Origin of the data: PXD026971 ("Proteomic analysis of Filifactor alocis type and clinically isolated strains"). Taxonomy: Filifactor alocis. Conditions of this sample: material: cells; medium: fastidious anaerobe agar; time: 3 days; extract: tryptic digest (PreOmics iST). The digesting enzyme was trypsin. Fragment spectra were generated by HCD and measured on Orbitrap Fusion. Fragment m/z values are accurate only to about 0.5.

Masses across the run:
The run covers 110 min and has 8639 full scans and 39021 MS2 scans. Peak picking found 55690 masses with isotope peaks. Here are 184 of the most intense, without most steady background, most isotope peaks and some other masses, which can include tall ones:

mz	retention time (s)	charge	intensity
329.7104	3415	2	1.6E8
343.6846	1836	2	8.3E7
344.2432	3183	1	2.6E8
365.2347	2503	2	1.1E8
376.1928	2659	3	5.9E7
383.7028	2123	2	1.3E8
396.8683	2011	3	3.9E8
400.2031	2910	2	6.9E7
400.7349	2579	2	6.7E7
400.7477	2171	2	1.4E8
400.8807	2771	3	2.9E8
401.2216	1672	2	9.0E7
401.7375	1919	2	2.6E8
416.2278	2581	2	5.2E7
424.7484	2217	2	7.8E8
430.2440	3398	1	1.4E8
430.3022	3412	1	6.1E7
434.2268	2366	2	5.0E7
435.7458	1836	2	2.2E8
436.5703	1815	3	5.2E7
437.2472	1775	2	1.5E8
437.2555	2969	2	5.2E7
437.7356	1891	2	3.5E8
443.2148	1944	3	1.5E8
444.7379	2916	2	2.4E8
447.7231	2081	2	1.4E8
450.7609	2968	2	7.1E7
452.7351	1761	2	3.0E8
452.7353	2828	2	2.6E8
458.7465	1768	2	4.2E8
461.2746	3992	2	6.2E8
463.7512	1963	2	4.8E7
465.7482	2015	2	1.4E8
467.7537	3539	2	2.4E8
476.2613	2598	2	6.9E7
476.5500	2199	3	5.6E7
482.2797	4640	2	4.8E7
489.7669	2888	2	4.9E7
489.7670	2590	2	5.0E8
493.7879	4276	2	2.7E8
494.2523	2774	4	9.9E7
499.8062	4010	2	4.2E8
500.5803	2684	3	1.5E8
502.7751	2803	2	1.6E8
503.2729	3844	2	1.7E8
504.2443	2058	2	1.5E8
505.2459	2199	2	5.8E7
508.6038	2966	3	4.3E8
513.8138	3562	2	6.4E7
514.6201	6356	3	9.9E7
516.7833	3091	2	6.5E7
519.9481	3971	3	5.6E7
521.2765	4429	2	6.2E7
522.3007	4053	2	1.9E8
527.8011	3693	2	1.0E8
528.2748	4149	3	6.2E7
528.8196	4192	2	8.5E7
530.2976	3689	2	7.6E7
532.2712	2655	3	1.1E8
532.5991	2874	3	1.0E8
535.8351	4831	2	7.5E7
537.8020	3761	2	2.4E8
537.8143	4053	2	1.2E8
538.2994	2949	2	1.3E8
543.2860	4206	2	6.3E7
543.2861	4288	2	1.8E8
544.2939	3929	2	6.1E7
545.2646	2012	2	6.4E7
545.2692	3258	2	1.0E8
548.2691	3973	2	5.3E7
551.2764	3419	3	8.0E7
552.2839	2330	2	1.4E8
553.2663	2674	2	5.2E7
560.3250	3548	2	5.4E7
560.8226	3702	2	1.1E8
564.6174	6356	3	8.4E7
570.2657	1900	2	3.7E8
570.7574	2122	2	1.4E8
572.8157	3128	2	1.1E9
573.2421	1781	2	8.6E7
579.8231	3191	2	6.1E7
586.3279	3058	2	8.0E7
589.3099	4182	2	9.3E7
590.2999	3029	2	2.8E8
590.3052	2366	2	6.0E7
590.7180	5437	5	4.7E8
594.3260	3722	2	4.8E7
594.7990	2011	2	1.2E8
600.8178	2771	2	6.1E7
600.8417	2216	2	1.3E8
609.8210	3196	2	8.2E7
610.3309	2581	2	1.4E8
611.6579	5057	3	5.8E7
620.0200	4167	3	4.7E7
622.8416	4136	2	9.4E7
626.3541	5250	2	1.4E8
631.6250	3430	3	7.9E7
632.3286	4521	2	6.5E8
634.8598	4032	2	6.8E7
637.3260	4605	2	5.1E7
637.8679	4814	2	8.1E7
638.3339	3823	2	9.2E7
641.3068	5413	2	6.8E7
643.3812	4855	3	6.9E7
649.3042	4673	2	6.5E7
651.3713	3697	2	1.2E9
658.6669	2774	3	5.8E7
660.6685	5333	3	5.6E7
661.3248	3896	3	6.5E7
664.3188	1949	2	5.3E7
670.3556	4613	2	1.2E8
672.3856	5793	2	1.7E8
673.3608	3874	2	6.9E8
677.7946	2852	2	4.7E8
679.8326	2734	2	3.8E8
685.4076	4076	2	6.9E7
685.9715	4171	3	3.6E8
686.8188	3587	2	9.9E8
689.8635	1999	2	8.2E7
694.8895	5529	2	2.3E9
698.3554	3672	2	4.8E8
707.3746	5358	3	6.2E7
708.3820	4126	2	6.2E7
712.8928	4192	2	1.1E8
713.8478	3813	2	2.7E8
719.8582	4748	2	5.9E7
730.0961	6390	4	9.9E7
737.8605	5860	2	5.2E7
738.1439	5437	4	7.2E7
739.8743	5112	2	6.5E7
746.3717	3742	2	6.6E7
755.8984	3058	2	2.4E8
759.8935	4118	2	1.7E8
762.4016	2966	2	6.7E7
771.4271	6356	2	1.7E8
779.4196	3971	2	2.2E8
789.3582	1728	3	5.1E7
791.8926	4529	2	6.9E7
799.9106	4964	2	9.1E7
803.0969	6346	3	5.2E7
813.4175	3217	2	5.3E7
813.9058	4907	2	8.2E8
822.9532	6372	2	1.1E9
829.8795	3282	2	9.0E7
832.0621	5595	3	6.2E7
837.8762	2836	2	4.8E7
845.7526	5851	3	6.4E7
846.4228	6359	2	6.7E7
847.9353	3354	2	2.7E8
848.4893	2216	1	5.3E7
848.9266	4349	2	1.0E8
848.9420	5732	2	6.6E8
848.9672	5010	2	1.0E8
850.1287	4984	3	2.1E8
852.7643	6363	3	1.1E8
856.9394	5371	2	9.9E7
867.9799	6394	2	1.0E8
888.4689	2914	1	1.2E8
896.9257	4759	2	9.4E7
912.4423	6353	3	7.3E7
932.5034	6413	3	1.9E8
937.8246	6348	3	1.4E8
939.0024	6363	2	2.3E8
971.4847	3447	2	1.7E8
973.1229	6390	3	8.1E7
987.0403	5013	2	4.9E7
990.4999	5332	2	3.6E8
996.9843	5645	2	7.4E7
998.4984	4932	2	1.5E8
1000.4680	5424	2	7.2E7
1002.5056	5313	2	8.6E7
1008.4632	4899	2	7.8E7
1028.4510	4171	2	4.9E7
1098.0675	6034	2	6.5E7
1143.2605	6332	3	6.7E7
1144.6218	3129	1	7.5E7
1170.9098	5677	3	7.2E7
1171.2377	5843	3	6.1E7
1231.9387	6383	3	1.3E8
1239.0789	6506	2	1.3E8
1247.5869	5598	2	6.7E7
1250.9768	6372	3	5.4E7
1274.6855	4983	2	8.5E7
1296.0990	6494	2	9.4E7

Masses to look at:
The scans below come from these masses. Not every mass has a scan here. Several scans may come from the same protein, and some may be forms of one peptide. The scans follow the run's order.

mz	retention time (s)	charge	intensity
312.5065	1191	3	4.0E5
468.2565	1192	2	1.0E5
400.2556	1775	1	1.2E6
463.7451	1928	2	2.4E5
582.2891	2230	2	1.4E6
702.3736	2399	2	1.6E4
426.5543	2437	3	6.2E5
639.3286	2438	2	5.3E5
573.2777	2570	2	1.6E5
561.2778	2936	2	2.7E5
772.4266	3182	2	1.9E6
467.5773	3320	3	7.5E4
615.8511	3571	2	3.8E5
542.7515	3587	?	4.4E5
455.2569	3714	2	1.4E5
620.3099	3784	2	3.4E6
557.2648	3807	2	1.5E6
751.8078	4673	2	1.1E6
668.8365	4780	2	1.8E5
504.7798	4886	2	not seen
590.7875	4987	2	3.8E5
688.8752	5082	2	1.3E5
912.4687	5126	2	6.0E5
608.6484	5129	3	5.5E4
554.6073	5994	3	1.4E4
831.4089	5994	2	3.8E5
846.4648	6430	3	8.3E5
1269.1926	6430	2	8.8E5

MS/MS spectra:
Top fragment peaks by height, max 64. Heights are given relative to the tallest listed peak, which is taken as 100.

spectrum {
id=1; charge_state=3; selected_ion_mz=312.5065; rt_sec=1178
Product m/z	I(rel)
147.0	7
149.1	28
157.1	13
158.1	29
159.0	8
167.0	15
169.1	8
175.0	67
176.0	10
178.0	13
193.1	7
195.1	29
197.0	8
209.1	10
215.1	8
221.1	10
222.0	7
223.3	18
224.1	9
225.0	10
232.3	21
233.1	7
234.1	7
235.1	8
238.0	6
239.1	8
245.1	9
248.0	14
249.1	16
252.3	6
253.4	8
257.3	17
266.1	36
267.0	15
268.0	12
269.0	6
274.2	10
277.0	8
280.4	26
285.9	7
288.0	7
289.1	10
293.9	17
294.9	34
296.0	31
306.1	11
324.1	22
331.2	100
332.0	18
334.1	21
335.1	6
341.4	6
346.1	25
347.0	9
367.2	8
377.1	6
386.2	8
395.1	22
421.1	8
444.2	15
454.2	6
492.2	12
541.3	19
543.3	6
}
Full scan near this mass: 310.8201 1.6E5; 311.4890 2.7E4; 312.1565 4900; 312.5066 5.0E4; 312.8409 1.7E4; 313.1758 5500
Explained peaks:
y1-H2O: 157.1
y1: 175.0
b3: 266.1
y2: 274.2
y3: 331.2
b4: 395.1
y4: 444.2
b5: 492.2
y5: 541.3
Match: AGHEPLGVR
How sure: 0.95

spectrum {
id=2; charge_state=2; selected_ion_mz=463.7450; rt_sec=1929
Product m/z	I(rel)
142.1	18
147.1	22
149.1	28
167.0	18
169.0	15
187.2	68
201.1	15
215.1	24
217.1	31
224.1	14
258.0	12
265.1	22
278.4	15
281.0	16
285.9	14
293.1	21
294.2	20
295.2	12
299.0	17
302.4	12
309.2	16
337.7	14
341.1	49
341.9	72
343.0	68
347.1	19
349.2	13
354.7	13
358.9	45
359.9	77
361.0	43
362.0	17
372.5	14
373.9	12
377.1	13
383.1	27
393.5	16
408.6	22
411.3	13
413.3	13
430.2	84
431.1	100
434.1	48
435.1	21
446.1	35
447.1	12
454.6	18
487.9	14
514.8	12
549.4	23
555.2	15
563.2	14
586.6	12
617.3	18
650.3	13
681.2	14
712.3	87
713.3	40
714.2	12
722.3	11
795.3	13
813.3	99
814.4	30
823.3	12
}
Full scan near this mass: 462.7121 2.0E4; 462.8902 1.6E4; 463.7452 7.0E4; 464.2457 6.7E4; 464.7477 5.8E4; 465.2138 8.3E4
Explained peaks:
y1: 147.1
a2: 187.2
b2: 215.1
y3: 347.1
y4: 434.1
b6: 681.2
y6: 712.3
y6 iso1: 713.3
y7-H2O: 795.3
y7: 813.3
y7 iso1: 814.4
Match: ITYDSTVK
How sure: 0.95

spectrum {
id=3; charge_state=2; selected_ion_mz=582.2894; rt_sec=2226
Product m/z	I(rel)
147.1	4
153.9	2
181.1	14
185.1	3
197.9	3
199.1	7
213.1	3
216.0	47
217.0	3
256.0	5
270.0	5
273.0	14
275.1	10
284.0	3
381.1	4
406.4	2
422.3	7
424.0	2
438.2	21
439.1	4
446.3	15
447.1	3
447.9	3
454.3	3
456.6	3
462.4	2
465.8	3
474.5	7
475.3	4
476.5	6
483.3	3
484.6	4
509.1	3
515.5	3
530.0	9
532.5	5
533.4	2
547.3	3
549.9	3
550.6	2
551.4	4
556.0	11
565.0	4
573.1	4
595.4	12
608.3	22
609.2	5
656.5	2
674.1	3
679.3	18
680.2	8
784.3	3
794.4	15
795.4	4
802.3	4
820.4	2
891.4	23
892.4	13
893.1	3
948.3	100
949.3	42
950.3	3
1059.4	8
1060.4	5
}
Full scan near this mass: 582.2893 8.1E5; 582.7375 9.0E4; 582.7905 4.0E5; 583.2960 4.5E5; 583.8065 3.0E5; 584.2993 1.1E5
Explained peaks:
y1: 147.1
b2-H2O: 197.9
b2-NH3: 199.1
b2: 216.0
b3-NH3: 256.0
b3: 273.0
y3: 275.1
y4: 438.2
y4 iso1: 439.1
y9^2+: 446.3
y5: 551.4
y6: 608.3
y6 iso1: 609.2
y7: 679.3
y7 iso1: 680.2
y8: 794.4
y8 iso1: 795.4
y9: 891.4
y9 iso1: 892.4
y10: 948.3
y10 iso1: 949.3
y11-NH3: 1059.4
y11-NH3 iso1: 1060.4
Match: SQGPDAGIYGAK
How sure: 0.99

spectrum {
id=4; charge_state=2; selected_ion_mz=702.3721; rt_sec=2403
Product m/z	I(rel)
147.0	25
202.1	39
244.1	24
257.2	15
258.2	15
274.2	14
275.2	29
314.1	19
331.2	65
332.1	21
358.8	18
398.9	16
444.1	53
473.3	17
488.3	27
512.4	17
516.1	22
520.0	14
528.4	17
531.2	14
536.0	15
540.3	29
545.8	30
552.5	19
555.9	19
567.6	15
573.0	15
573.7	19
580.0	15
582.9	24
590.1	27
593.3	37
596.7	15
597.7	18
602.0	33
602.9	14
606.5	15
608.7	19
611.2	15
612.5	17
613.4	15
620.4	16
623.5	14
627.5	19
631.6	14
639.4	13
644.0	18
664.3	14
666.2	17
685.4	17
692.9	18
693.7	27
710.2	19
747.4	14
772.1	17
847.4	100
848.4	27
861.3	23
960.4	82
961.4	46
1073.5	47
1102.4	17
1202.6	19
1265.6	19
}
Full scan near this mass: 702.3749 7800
Explained peaks:
y1: 147.0
b2: 202.1
y2-H2O: 257.2
y2: 275.2
b3-NH3: 314.1
b3: 331.2
b4: 444.1
y4: 516.1
b5-NH3: 540.3
y10^2+: 602.0
y7: 847.4
y7 iso1: 848.4
y8: 960.4
y8 iso1: 961.4
y9: 1073.5
y10: 1202.6
Match: SNELLSEDIQKK
How sure: 0.99

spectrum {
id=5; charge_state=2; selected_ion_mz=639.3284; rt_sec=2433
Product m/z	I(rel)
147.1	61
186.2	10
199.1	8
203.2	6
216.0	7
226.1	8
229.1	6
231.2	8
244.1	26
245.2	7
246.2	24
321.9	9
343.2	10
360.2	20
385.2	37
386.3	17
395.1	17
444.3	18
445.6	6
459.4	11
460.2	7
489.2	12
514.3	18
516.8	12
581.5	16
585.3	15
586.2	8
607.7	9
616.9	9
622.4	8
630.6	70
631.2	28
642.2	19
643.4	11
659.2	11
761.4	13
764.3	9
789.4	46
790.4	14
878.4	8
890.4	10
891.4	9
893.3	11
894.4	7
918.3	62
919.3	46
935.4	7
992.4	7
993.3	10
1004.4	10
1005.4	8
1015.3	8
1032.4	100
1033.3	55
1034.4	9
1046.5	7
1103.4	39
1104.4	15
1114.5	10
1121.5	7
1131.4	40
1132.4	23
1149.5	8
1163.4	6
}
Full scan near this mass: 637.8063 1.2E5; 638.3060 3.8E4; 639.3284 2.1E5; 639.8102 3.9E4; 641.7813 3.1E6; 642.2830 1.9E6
Explained peaks:
y1: 147.1
y2-NH3: 229.1
y2: 246.2
b6^2+: 321.9
y3-NH3: 343.2
y3: 360.2
b3: 385.2
b7^2+: 395.1
y4: 489.2
b4: 514.3
b9^2+: 516.8
b5: 585.3
parent-H2O^2+: 630.6
b6: 642.2
a7: 761.4
y7: 764.3
b7: 789.4
b7 iso1: 790.4
a8: 890.4
y8: 893.3
y8 iso1: 894.4
b8: 918.3
b8 iso1: 919.3
a9: 1004.4
b9-NH3: 1015.3
b9: 1032.4
b9 iso1: 1033.3
b10-NH3: 1114.5
y10: 1121.5
b10: 1131.4
b10 iso1: 1132.4
Match: RLDEAGFENVK
How sure: 0.99

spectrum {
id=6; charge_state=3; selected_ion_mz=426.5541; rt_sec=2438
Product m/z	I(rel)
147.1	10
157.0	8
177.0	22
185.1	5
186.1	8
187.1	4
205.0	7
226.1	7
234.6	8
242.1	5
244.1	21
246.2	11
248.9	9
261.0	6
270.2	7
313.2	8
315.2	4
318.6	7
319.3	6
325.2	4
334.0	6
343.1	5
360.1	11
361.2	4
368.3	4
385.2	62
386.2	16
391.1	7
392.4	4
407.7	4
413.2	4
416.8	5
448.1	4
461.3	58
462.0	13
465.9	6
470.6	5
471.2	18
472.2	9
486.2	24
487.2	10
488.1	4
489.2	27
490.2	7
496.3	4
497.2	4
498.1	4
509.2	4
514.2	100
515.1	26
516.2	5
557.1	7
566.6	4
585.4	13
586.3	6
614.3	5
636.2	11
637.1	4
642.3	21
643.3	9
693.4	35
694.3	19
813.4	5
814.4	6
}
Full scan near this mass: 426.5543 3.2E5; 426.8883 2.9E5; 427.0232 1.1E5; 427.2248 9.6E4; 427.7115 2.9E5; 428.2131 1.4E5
Same neutral mass as scan 5, in a different charge state and at about the same time. Recurring here: that scan's b3, b4, b5, b6, y1, y2, y3 and y4.
Explained peaks:
y1: 147.1
y2: 246.2
b2: 270.2
y5^2+: 318.6
y3: 360.1
y3 iso1: 361.2
b3: 385.2
b3 iso1: 386.2
y4-H2O: 471.2
y4: 489.2
y4 iso1: 490.2
b4-NH3: 497.2
b4: 514.2
b4 iso1: 515.1
b5: 585.4
b5 iso1: 586.3
y5: 636.2
y5 iso1: 637.1
b6: 642.3
b6 iso1: 643.3
y6: 693.4
y6 iso1: 694.3
Match: RLDEAGFENVK
How sure: 0.99

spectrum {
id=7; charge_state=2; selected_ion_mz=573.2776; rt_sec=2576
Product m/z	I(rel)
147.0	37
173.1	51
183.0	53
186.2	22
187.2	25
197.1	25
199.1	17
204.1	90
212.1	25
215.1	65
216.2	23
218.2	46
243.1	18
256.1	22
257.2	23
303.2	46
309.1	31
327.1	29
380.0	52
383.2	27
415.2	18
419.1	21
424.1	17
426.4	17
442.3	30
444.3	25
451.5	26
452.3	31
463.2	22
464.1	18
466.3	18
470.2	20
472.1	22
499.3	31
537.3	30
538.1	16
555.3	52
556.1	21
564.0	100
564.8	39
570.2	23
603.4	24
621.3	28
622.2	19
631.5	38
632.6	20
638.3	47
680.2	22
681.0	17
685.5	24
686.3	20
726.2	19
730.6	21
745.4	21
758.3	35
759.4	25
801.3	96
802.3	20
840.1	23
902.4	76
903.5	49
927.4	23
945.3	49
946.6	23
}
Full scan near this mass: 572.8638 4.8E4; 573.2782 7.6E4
Explained peaks:
y1: 147.0
a2: 173.1
b2-H2O: 183.0
y2: 204.1
y3: 303.2
b4-H2O: 327.1
y4: 466.3
y5: 537.3
parent-H2O^2+: 564.0
y6-NH3: 621.3
y6: 638.3
b7: 680.2
y7: 801.3
y7 iso1: 802.3
y9-H2O: 927.4
y9: 945.3
Match: EAGSYTAYVGK
How sure: 0.99

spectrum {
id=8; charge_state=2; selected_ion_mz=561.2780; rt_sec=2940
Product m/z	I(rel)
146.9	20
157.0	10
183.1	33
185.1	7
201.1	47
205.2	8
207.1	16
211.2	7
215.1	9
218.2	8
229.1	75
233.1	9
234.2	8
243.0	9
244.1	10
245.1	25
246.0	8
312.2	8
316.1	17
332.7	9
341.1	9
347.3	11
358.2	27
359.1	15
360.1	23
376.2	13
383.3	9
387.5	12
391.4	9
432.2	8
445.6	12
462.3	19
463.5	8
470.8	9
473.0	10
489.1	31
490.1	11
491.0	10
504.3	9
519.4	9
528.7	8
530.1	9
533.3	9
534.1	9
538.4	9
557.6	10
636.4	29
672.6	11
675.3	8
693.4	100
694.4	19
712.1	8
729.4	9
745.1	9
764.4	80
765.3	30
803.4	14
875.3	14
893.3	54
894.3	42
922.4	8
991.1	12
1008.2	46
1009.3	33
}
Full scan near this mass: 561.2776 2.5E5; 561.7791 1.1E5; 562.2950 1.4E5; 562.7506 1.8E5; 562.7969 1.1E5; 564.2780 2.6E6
Compared with scan 6, this peptide measures about 156.10 Da lighter. Recurring here: scan 6's y1, y3, y4, y5 and y6. Moved by the same mass: that scan's b3 to 229.1 (b2 here), b4 to 358.2 (b3 here).
Explained peaks:
y1: 146.9
a2: 201.1
b2-H2O: 211.2
b2: 229.1
y6^2+: 347.3
b3: 358.2
y3: 360.1
y4: 489.1
y4 iso1: 490.1
y5: 636.4
y6-H2O: 675.3
y6: 693.4
y6 iso1: 694.4
y7: 764.4
y7 iso1: 765.3
y8-H2O: 875.3
y8: 893.3
y9: 1008.2
y9 iso1: 1009.3
Match: LDEAGFENVK
How sure: 0.99

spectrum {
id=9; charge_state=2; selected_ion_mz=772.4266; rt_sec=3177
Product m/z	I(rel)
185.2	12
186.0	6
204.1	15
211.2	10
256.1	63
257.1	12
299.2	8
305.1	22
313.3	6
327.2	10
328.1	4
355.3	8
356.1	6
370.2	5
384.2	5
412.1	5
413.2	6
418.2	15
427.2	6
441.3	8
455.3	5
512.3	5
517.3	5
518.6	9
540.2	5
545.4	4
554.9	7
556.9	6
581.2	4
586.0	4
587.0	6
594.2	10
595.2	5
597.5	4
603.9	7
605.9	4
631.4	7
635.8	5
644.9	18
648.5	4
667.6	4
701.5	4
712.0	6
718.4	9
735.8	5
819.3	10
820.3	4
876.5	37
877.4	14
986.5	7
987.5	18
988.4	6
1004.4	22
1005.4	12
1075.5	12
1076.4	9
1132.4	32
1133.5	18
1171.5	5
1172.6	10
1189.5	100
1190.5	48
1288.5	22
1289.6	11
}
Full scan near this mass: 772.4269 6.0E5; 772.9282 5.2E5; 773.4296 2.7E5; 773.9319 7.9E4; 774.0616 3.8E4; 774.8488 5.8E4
Explained peaks:
y2: 204.1
b3: 256.1
y3: 305.1
a4: 327.2
b4: 355.3
a5: 384.2
b5: 412.1
y4: 418.2
a6: 441.3
a7: 512.3
y5: 517.3
b7: 540.2
y6: 631.4
y14^2+: 644.9
y7: 718.4
y8: 819.3
y8 iso1: 820.3
y9: 876.5
y9 iso1: 877.4
y10-H2O: 986.5
y10-NH3: 987.5
y10-NH3 iso1: 988.4
y10: 1004.4
y10 iso1: 1005.4
y11: 1075.5
y11 iso1: 1076.4
y12: 1132.4
y12 iso1: 1133.5
y13-H2O: 1171.5
y13-NH3: 1172.6
y13: 1189.5
y13 iso1: 1190.5
y14: 1288.5
y14 iso1: 1289.6
Match: AAIVGGAQGTSNVLTGK
How sure: 0.99

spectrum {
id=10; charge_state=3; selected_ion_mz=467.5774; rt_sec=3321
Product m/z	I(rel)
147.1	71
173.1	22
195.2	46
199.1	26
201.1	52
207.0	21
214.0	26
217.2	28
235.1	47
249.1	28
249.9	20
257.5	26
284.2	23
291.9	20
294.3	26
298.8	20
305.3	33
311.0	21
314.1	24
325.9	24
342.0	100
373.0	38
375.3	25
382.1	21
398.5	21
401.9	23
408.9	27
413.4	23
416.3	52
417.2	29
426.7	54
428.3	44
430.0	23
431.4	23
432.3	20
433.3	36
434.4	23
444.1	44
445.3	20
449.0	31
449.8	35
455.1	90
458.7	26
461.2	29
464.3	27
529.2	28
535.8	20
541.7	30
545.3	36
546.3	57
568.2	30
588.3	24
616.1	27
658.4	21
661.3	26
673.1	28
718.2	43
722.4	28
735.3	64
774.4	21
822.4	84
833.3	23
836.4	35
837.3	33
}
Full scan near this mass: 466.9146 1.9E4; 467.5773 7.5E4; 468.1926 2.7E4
Explained peaks:
y1: 147.1
b2: 195.2
y4^2+: 217.2
y3: 305.3
a3: 314.1
b3 or b6^2+: 342.0
b8^2+: 428.3
y4: 433.3
b4: 455.1
y5-NH3: 529.2
y5: 546.3
b5: 568.2
y6: 661.3
y7: 718.2
y8: 833.3
Match: GHFLIDGDLQSAK
How sure: 0.99

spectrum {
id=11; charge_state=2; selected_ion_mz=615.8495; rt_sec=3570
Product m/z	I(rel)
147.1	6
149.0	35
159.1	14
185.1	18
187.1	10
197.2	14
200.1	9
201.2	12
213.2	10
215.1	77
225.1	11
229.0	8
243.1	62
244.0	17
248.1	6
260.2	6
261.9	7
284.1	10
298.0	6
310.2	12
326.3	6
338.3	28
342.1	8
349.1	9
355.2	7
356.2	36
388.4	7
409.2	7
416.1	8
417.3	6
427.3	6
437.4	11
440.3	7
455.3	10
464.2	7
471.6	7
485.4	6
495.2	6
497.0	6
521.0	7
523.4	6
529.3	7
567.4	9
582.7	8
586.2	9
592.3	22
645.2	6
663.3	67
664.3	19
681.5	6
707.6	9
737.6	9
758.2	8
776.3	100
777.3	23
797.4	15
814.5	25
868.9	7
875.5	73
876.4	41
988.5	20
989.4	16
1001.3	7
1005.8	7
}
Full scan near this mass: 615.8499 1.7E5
Explained peaks:
y1: 147.1
a2: 215.1
b2-H2O: 225.1
b2: 243.1
y2: 248.1
b3-H2O: 338.3
y3: 349.1
b3: 356.2
a4: 427.3
b4: 455.3
y4: 464.2
y5: 592.3
y6-H2O: 645.2
y6: 663.3
y6 iso1: 664.3
y7: 776.3
y7 iso1: 777.3
y8: 875.5
y8 iso1: 876.4
y9: 988.5
y9 iso1: 989.4
Match: ELIVIAQDTTK
How sure: 0.99

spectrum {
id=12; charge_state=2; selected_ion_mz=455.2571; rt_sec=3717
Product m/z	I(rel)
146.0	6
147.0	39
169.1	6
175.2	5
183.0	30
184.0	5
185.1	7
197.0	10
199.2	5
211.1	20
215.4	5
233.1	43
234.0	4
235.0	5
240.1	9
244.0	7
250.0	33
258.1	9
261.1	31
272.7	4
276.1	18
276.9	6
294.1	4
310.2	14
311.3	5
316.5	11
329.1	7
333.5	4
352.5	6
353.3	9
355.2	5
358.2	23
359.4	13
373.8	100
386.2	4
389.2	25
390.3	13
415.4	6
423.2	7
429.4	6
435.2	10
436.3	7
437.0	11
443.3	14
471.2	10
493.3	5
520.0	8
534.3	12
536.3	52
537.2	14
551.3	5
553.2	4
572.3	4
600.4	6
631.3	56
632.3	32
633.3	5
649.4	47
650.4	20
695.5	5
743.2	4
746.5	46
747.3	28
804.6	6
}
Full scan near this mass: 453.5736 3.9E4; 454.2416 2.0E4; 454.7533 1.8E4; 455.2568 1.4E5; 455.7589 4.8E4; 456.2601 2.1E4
Explained peaks:
y1: 147.0
a2: 233.1
y2-H2O: 258.1
b2: 261.1
y2: 276.1
y6^2+: 373.8
y3: 389.2
y4: 536.3
y4 iso1: 537.2
y5: 649.4
y5 iso1: 650.4
y6: 746.5
y6 iso1: 747.3
Match: YPLFIEK
How sure: 0.99

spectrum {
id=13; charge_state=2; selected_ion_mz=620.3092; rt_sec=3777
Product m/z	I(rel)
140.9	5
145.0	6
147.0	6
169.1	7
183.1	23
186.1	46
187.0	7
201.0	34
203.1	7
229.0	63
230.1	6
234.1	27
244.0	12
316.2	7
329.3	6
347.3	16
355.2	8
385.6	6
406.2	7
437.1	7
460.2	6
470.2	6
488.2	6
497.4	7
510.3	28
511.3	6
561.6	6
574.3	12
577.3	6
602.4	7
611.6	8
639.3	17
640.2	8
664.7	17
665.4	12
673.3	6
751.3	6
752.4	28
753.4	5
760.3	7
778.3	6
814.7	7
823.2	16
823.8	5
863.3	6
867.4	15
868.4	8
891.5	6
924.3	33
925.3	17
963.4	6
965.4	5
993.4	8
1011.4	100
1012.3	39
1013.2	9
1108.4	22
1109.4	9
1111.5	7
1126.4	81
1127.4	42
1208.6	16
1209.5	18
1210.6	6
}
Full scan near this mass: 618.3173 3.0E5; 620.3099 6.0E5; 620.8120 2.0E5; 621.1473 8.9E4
Explained peaks:
y1: 147.0
a2: 201.0
b2: 229.0
y2: 234.1
b3: 316.2
y3-H2O: 329.3
y3: 347.3
b4-H2O: 355.2
a5: 460.2
b5-H2O: 470.2
b5: 488.2
y4: 510.3
y4 iso1: 511.3
y5: 639.3
y5 iso1: 640.2
y6: 752.4
y6 iso1: 753.4
y7: 867.4
y7 iso1: 868.4
y8: 924.3
y8 iso1: 925.3
y9-H2O: 993.4
y9: 1011.4
y9 iso1: 1012.3
y10-H2O: 1108.4
y10-H2O iso1: 1109.4
y10: 1126.4
y10 iso1: 1127.4
Match: IDSGDLEYLSK
How sure: 0.99

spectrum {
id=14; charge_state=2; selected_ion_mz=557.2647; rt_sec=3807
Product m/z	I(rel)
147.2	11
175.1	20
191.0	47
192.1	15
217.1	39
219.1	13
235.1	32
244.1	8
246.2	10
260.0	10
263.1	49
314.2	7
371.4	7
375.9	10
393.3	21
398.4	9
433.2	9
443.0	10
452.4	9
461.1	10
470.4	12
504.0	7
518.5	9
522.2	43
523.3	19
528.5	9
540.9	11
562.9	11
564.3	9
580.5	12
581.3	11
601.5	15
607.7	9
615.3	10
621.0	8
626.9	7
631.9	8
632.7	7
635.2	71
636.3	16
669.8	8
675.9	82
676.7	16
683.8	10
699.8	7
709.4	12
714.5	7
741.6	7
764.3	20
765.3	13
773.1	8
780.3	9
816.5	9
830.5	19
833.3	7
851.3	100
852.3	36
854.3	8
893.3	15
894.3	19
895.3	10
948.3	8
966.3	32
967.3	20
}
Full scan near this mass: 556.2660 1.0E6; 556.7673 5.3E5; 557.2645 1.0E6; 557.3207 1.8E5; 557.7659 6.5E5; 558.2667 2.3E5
Explained peaks:
y1: 175.1
a2: 235.1
b2: 263.1
y3: 393.3
b4-H2O: 461.1
y4: 522.2
y4 iso1: 523.3
y5: 635.2
y5 iso1: 636.3
y6: 764.3
y6 iso1: 765.3
y7-H2O: 833.3
y7: 851.3
y7 iso1: 852.3
y8-H2O: 948.3
y8: 966.3
y8 iso1: 967.3
Match: FDSEIEAFR
How sure: 0.99

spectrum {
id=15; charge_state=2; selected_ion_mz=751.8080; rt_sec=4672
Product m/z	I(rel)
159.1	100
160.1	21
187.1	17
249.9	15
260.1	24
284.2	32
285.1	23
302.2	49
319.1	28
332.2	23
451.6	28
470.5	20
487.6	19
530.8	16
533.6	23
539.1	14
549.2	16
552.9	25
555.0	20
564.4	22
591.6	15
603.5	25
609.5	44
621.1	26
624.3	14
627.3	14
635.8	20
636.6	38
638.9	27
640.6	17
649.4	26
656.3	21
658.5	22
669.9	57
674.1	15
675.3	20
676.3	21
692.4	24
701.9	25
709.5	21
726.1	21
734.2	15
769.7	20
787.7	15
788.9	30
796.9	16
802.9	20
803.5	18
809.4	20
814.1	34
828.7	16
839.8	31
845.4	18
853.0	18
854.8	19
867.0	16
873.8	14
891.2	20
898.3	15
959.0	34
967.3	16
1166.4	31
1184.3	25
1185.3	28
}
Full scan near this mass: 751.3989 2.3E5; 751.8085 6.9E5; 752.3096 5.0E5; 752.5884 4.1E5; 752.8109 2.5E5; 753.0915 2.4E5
Explained peaks: no assignments
Match: no confident match

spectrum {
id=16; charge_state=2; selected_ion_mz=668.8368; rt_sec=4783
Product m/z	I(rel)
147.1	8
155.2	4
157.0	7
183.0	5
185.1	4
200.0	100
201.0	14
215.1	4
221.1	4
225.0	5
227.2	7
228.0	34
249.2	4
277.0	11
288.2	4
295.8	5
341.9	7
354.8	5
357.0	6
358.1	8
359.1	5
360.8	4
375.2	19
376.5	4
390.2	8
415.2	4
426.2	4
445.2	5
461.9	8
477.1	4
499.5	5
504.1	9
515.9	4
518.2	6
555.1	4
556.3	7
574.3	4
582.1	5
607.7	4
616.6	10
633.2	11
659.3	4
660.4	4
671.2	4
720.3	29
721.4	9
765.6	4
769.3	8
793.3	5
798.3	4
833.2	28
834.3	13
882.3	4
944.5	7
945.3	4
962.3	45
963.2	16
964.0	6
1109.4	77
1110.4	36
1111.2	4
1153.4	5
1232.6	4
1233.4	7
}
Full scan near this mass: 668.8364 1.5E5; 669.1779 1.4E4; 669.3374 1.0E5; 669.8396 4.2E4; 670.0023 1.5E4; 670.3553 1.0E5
Explained peaks:
y1: 147.1
a2: 200.0
b2: 228.0
b3-H2O: 357.0
b3-NH3: 358.1
b3: 375.2
b4: 504.1
y4: 518.2
y5: 633.2
y6: 720.3
y6 iso1: 721.4
y7: 833.2
y7 iso1: 834.3
y8: 962.3
y8 iso1: 963.2
y9: 1109.4
y9 iso1: 1110.4
Match: NLFEISDELEK
How sure: 0.99

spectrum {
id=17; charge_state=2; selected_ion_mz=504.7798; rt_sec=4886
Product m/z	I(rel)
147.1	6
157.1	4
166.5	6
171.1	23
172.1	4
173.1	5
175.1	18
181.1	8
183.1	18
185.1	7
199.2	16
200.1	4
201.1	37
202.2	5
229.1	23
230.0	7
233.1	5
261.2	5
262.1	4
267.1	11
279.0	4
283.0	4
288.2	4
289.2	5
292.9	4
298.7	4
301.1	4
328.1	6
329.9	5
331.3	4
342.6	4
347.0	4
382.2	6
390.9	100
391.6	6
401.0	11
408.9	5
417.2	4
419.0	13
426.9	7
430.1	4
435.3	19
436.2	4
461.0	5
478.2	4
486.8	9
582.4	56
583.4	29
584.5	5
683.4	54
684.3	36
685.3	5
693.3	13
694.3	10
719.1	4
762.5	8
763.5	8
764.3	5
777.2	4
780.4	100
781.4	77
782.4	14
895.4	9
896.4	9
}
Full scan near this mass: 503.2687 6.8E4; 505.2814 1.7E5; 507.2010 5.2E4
Explained peaks:
y1-H2O: 157.1
y1: 175.1
a2: 201.1
b2: 229.1
y2: 288.2
y6^2+: 390.9
y3-H2O: 417.2
y3: 435.3
y3 iso1: 436.2
y4: 582.4
y5: 683.4
a6: 693.3
y6: 780.4
y7: 895.4
Match: IDPTFFIR
How sure: 0.99

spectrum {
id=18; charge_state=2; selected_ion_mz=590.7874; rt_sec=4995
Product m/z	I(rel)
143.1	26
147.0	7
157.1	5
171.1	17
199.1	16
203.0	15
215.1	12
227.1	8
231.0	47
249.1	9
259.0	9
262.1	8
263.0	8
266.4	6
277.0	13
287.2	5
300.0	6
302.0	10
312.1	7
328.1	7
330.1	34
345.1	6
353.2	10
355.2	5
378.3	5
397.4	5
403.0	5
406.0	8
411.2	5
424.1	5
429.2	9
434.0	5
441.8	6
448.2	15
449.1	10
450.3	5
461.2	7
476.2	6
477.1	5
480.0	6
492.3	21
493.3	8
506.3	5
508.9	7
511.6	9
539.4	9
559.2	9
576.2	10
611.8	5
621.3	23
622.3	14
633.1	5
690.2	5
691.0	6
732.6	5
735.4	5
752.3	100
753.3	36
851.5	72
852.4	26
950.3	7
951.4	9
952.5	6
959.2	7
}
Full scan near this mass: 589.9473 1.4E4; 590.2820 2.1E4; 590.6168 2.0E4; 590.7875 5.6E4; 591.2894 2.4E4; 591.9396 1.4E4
Explained peaks:
y1-H2O: 157.1
a2: 203.0
b2: 231.0
a3: 302.0
b3-H2O: 312.1
b3: 330.1
y3: 345.1
b4-H2O: 411.2
b4: 429.2
y4: 492.3
y4 iso1: 493.3
y5: 621.3
y6: 752.3
y6 iso1: 753.3
y7: 851.5
y7 iso1: 852.4
Match: DDVVMEFGLR
How sure: 0.99

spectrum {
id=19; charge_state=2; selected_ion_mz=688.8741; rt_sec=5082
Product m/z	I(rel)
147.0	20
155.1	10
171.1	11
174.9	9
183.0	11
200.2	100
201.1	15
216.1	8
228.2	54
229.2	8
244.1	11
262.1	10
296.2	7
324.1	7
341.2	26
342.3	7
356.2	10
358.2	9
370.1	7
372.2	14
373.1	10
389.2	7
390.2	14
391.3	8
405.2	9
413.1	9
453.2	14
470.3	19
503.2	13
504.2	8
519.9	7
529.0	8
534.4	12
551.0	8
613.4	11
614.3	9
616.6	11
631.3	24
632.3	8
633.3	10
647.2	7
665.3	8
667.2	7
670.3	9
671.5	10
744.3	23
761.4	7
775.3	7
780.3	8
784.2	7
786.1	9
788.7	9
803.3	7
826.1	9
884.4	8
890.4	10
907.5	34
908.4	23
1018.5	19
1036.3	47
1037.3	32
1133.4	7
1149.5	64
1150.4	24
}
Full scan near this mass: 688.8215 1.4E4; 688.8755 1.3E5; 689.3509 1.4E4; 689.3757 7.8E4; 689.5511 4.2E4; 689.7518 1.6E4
Explained peaks:
y1: 147.0
a2: 200.2
b2: 228.2
y2-H2O: 244.1
y2: 262.1
b3-NH3: 324.1
b3: 341.2
y3-H2O: 372.2
y3: 390.2
b4-NH3: 453.2
b4: 470.3
y4: 503.2
y5: 631.3
y5 iso1: 632.3
b5: 633.3
y6: 744.3
y7-NH3: 890.4
y7: 907.5
y7 iso1: 908.4
y8-H2O: 1018.5
y8: 1036.3
y8 iso1: 1037.3
y9: 1149.5
y9 iso1: 1150.4
Match: NLLEYLQIQDK
How sure: 0.99

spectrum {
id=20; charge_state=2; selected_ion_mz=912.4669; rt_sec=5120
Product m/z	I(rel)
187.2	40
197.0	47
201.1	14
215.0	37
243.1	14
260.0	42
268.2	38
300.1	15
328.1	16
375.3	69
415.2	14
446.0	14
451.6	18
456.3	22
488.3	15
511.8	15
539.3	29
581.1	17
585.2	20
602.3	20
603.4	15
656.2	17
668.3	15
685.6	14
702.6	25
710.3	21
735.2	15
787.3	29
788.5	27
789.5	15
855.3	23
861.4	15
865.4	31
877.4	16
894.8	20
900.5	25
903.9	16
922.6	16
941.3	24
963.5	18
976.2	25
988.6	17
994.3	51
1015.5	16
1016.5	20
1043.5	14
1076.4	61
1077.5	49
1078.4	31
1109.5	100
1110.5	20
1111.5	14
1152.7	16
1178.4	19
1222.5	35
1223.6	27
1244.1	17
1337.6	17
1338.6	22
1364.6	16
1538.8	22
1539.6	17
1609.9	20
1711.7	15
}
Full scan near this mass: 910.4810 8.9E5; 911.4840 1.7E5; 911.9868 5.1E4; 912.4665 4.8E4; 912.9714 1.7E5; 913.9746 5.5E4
Explained peaks:
a2: 187.2
b2-H2O: 197.0
b2: 215.0
y2-NH3: 243.1
y2: 260.0
b3-H2O: 268.2
y3: 375.3
y4: 488.3
b6-NH3: 585.2
b6: 602.3
y6: 702.6
y7: 865.4
b9-H2O: 941.3
y8: 994.3
y9: 1109.5
y9 iso1: 1110.5
y10: 1222.5
y10 iso1: 1223.6
y11: 1337.6
y13: 1538.8
y14: 1609.9
Match: ITASNDLDEYTLIDLK
How sure: 0.99

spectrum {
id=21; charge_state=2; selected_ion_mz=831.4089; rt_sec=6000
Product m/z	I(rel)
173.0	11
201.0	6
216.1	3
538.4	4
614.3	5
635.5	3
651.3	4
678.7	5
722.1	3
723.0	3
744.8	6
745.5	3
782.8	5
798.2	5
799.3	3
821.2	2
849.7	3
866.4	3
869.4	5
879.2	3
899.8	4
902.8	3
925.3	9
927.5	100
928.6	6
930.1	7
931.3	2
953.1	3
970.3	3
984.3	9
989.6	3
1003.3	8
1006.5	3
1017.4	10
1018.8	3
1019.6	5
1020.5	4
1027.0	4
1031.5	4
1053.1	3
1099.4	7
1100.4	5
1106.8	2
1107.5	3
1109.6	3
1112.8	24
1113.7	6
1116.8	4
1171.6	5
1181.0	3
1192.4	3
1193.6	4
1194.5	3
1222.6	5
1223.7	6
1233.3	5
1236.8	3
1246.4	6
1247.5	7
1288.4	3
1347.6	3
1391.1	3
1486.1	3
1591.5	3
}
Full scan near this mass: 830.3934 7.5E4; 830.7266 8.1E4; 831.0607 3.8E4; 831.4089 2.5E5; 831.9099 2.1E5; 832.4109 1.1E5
Explained peaks:
a2: 173.0
b2: 201.0
y4: 538.4
y5: 651.3
y6: 798.2
y6 iso1: 799.3
y7: 869.4
y8: 984.3
y9: 1099.4
y9 iso1: 1100.4
b10-NH3: 1107.5
y10: 1246.4
y11: 1347.6
Match: SLNTFDDAFLDYLK
How sure: 0.99

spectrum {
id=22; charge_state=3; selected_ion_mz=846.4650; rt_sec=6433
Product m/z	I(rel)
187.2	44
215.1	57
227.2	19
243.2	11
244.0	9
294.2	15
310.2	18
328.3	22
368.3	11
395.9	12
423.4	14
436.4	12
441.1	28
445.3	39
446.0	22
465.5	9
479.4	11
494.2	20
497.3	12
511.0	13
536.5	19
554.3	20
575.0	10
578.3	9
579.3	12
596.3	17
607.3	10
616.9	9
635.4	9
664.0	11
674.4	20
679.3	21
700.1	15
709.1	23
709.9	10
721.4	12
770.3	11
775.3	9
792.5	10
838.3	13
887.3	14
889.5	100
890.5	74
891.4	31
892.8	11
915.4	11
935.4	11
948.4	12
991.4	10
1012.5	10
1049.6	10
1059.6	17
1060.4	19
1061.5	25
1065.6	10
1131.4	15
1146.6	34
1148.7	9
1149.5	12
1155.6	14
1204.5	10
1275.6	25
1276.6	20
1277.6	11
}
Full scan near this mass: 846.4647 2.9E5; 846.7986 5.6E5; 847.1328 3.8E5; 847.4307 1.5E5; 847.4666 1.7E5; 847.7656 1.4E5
Explained peaks:
a2: 187.2
b2: 215.1
y2: 294.2
b3-H2O: 310.2
b3: 328.3
y8^2+: 445.3
y4: 494.2
b5: 554.3
y5: 607.3
b7: 770.3
y7: 792.5
y8: 889.5
b8-H2O: 915.4
y17^2+: 935.4
y10: 1059.6
y11: 1146.6
b10: 1149.5
y12: 1275.6
y12 iso1: 1276.6
Match: TILLIDTYDTLESGLPNAITVFK
How sure: 0.99

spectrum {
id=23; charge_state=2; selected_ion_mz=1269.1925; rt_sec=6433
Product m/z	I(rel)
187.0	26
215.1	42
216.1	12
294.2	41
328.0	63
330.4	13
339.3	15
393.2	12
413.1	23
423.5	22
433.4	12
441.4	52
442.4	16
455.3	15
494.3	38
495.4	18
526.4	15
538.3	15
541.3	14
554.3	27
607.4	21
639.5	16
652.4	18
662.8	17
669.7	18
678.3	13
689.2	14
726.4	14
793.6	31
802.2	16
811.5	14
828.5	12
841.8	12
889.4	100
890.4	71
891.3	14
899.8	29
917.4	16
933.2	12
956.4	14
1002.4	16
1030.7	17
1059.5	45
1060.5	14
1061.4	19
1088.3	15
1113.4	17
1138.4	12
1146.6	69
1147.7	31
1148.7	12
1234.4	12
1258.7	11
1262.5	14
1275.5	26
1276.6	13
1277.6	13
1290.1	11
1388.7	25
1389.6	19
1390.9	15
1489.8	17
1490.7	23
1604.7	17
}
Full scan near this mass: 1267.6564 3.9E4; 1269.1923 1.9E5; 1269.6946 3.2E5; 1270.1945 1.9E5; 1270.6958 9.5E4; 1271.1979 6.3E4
Same neutral mass as scan 22, at another charge and at about the same time. Recurring here: that scan's b5, y2, y4, y5, y8, y10, y11 and y12.
Explained peaks:
a2: 187.0
b2: 215.1
y2: 294.2
b3: 328.0
y3: 393.2
b4: 441.4
b4 iso1: 442.4
y4: 494.3
a5: 526.4
b5: 554.3
y5: 607.4
y6: 678.3
y8: 889.4
y8 iso1: 890.4
b8: 933.2
y9: 1002.4
y10: 1059.5
y10 iso1: 1060.5
y11: 1146.6
y11 iso1: 1147.7
y12-NH3: 1258.7
b11: 1262.5
y12: 1275.5
y12 iso1: 1276.6
y13: 1388.7
y13 iso1: 1389.6
y14: 1489.8
y15: 1604.7
Match: TILLIDTYDTLESGLPNAITVFK
How sure: 0.99

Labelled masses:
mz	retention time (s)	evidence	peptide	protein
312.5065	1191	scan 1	AGHEPLGVR	pncB
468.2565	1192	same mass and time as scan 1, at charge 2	AGHEPLGVR	pncB
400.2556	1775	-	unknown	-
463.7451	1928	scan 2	ITYDSTVK	cas9
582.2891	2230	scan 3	SQGPDAGIYGAK	pncB
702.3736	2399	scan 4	SNELLSEDIQKK	cas9
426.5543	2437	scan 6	RLDEAGFENVK	pncB
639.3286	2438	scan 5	RLDEAGFENVK	pncB
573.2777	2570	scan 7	EAGSYTAYVGK	cas9
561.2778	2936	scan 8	LDEAGFENVK	pncB
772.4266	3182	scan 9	AAIVGGAQGTSNVLTGK	pncB
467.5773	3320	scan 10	GHFLIDGDLQSAK	cas9
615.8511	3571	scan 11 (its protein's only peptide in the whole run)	ELIVIAQDTTK	rimO (rests on one peptide)
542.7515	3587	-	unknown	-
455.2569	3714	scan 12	YPLFIEK	cas9
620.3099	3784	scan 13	IDSGDLEYLSK	pncB
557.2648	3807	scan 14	FDSEIEAFR	pncB
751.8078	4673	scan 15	unknown	-
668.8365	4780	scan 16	NLFEISDELEK	cas9
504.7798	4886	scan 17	IDPTFFIR	cas9
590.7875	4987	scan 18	DDVVMEFGLR	pncB
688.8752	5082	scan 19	NLLEYLQIQDK	cas9
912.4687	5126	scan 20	ITASNDLDEYTLIDLK	pncB
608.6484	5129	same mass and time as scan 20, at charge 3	ITASNDLDEYTLIDLK	pncB
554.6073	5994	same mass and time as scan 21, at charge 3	SLNTFDDAFLDYLK	pncB
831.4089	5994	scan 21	SLNTFDDAFLDYLK	pncB
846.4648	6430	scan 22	TILLIDTYDTLESGLPNAITVFK	pncB
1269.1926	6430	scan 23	TILLIDTYDTLESGLPNAITVFK	pncB

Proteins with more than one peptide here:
- Scans 1, 3, 5, 6, 8, 9, 13, 14, 18, 20, 21, 22 and 23: 11 peptides of Nicotinate phosphoribosyltransferase (pncB, D6GR96). These scans cover residues 72-85, 148-157, 159-187, 205-213, 223-245, 250-269 and 274-300 of its 480 residues.
- Scans 2, 4, 7, 10, 12, 16, 17 and 19: 8 peptides of CRISPR-associated endonuclease Cas9 (cas9, D6GRK4). These scans cover residues 81-88, 105-111, 156-168, 219-229, 357-367, 590-600, 750-757 and 903-914 of its 1365 residues.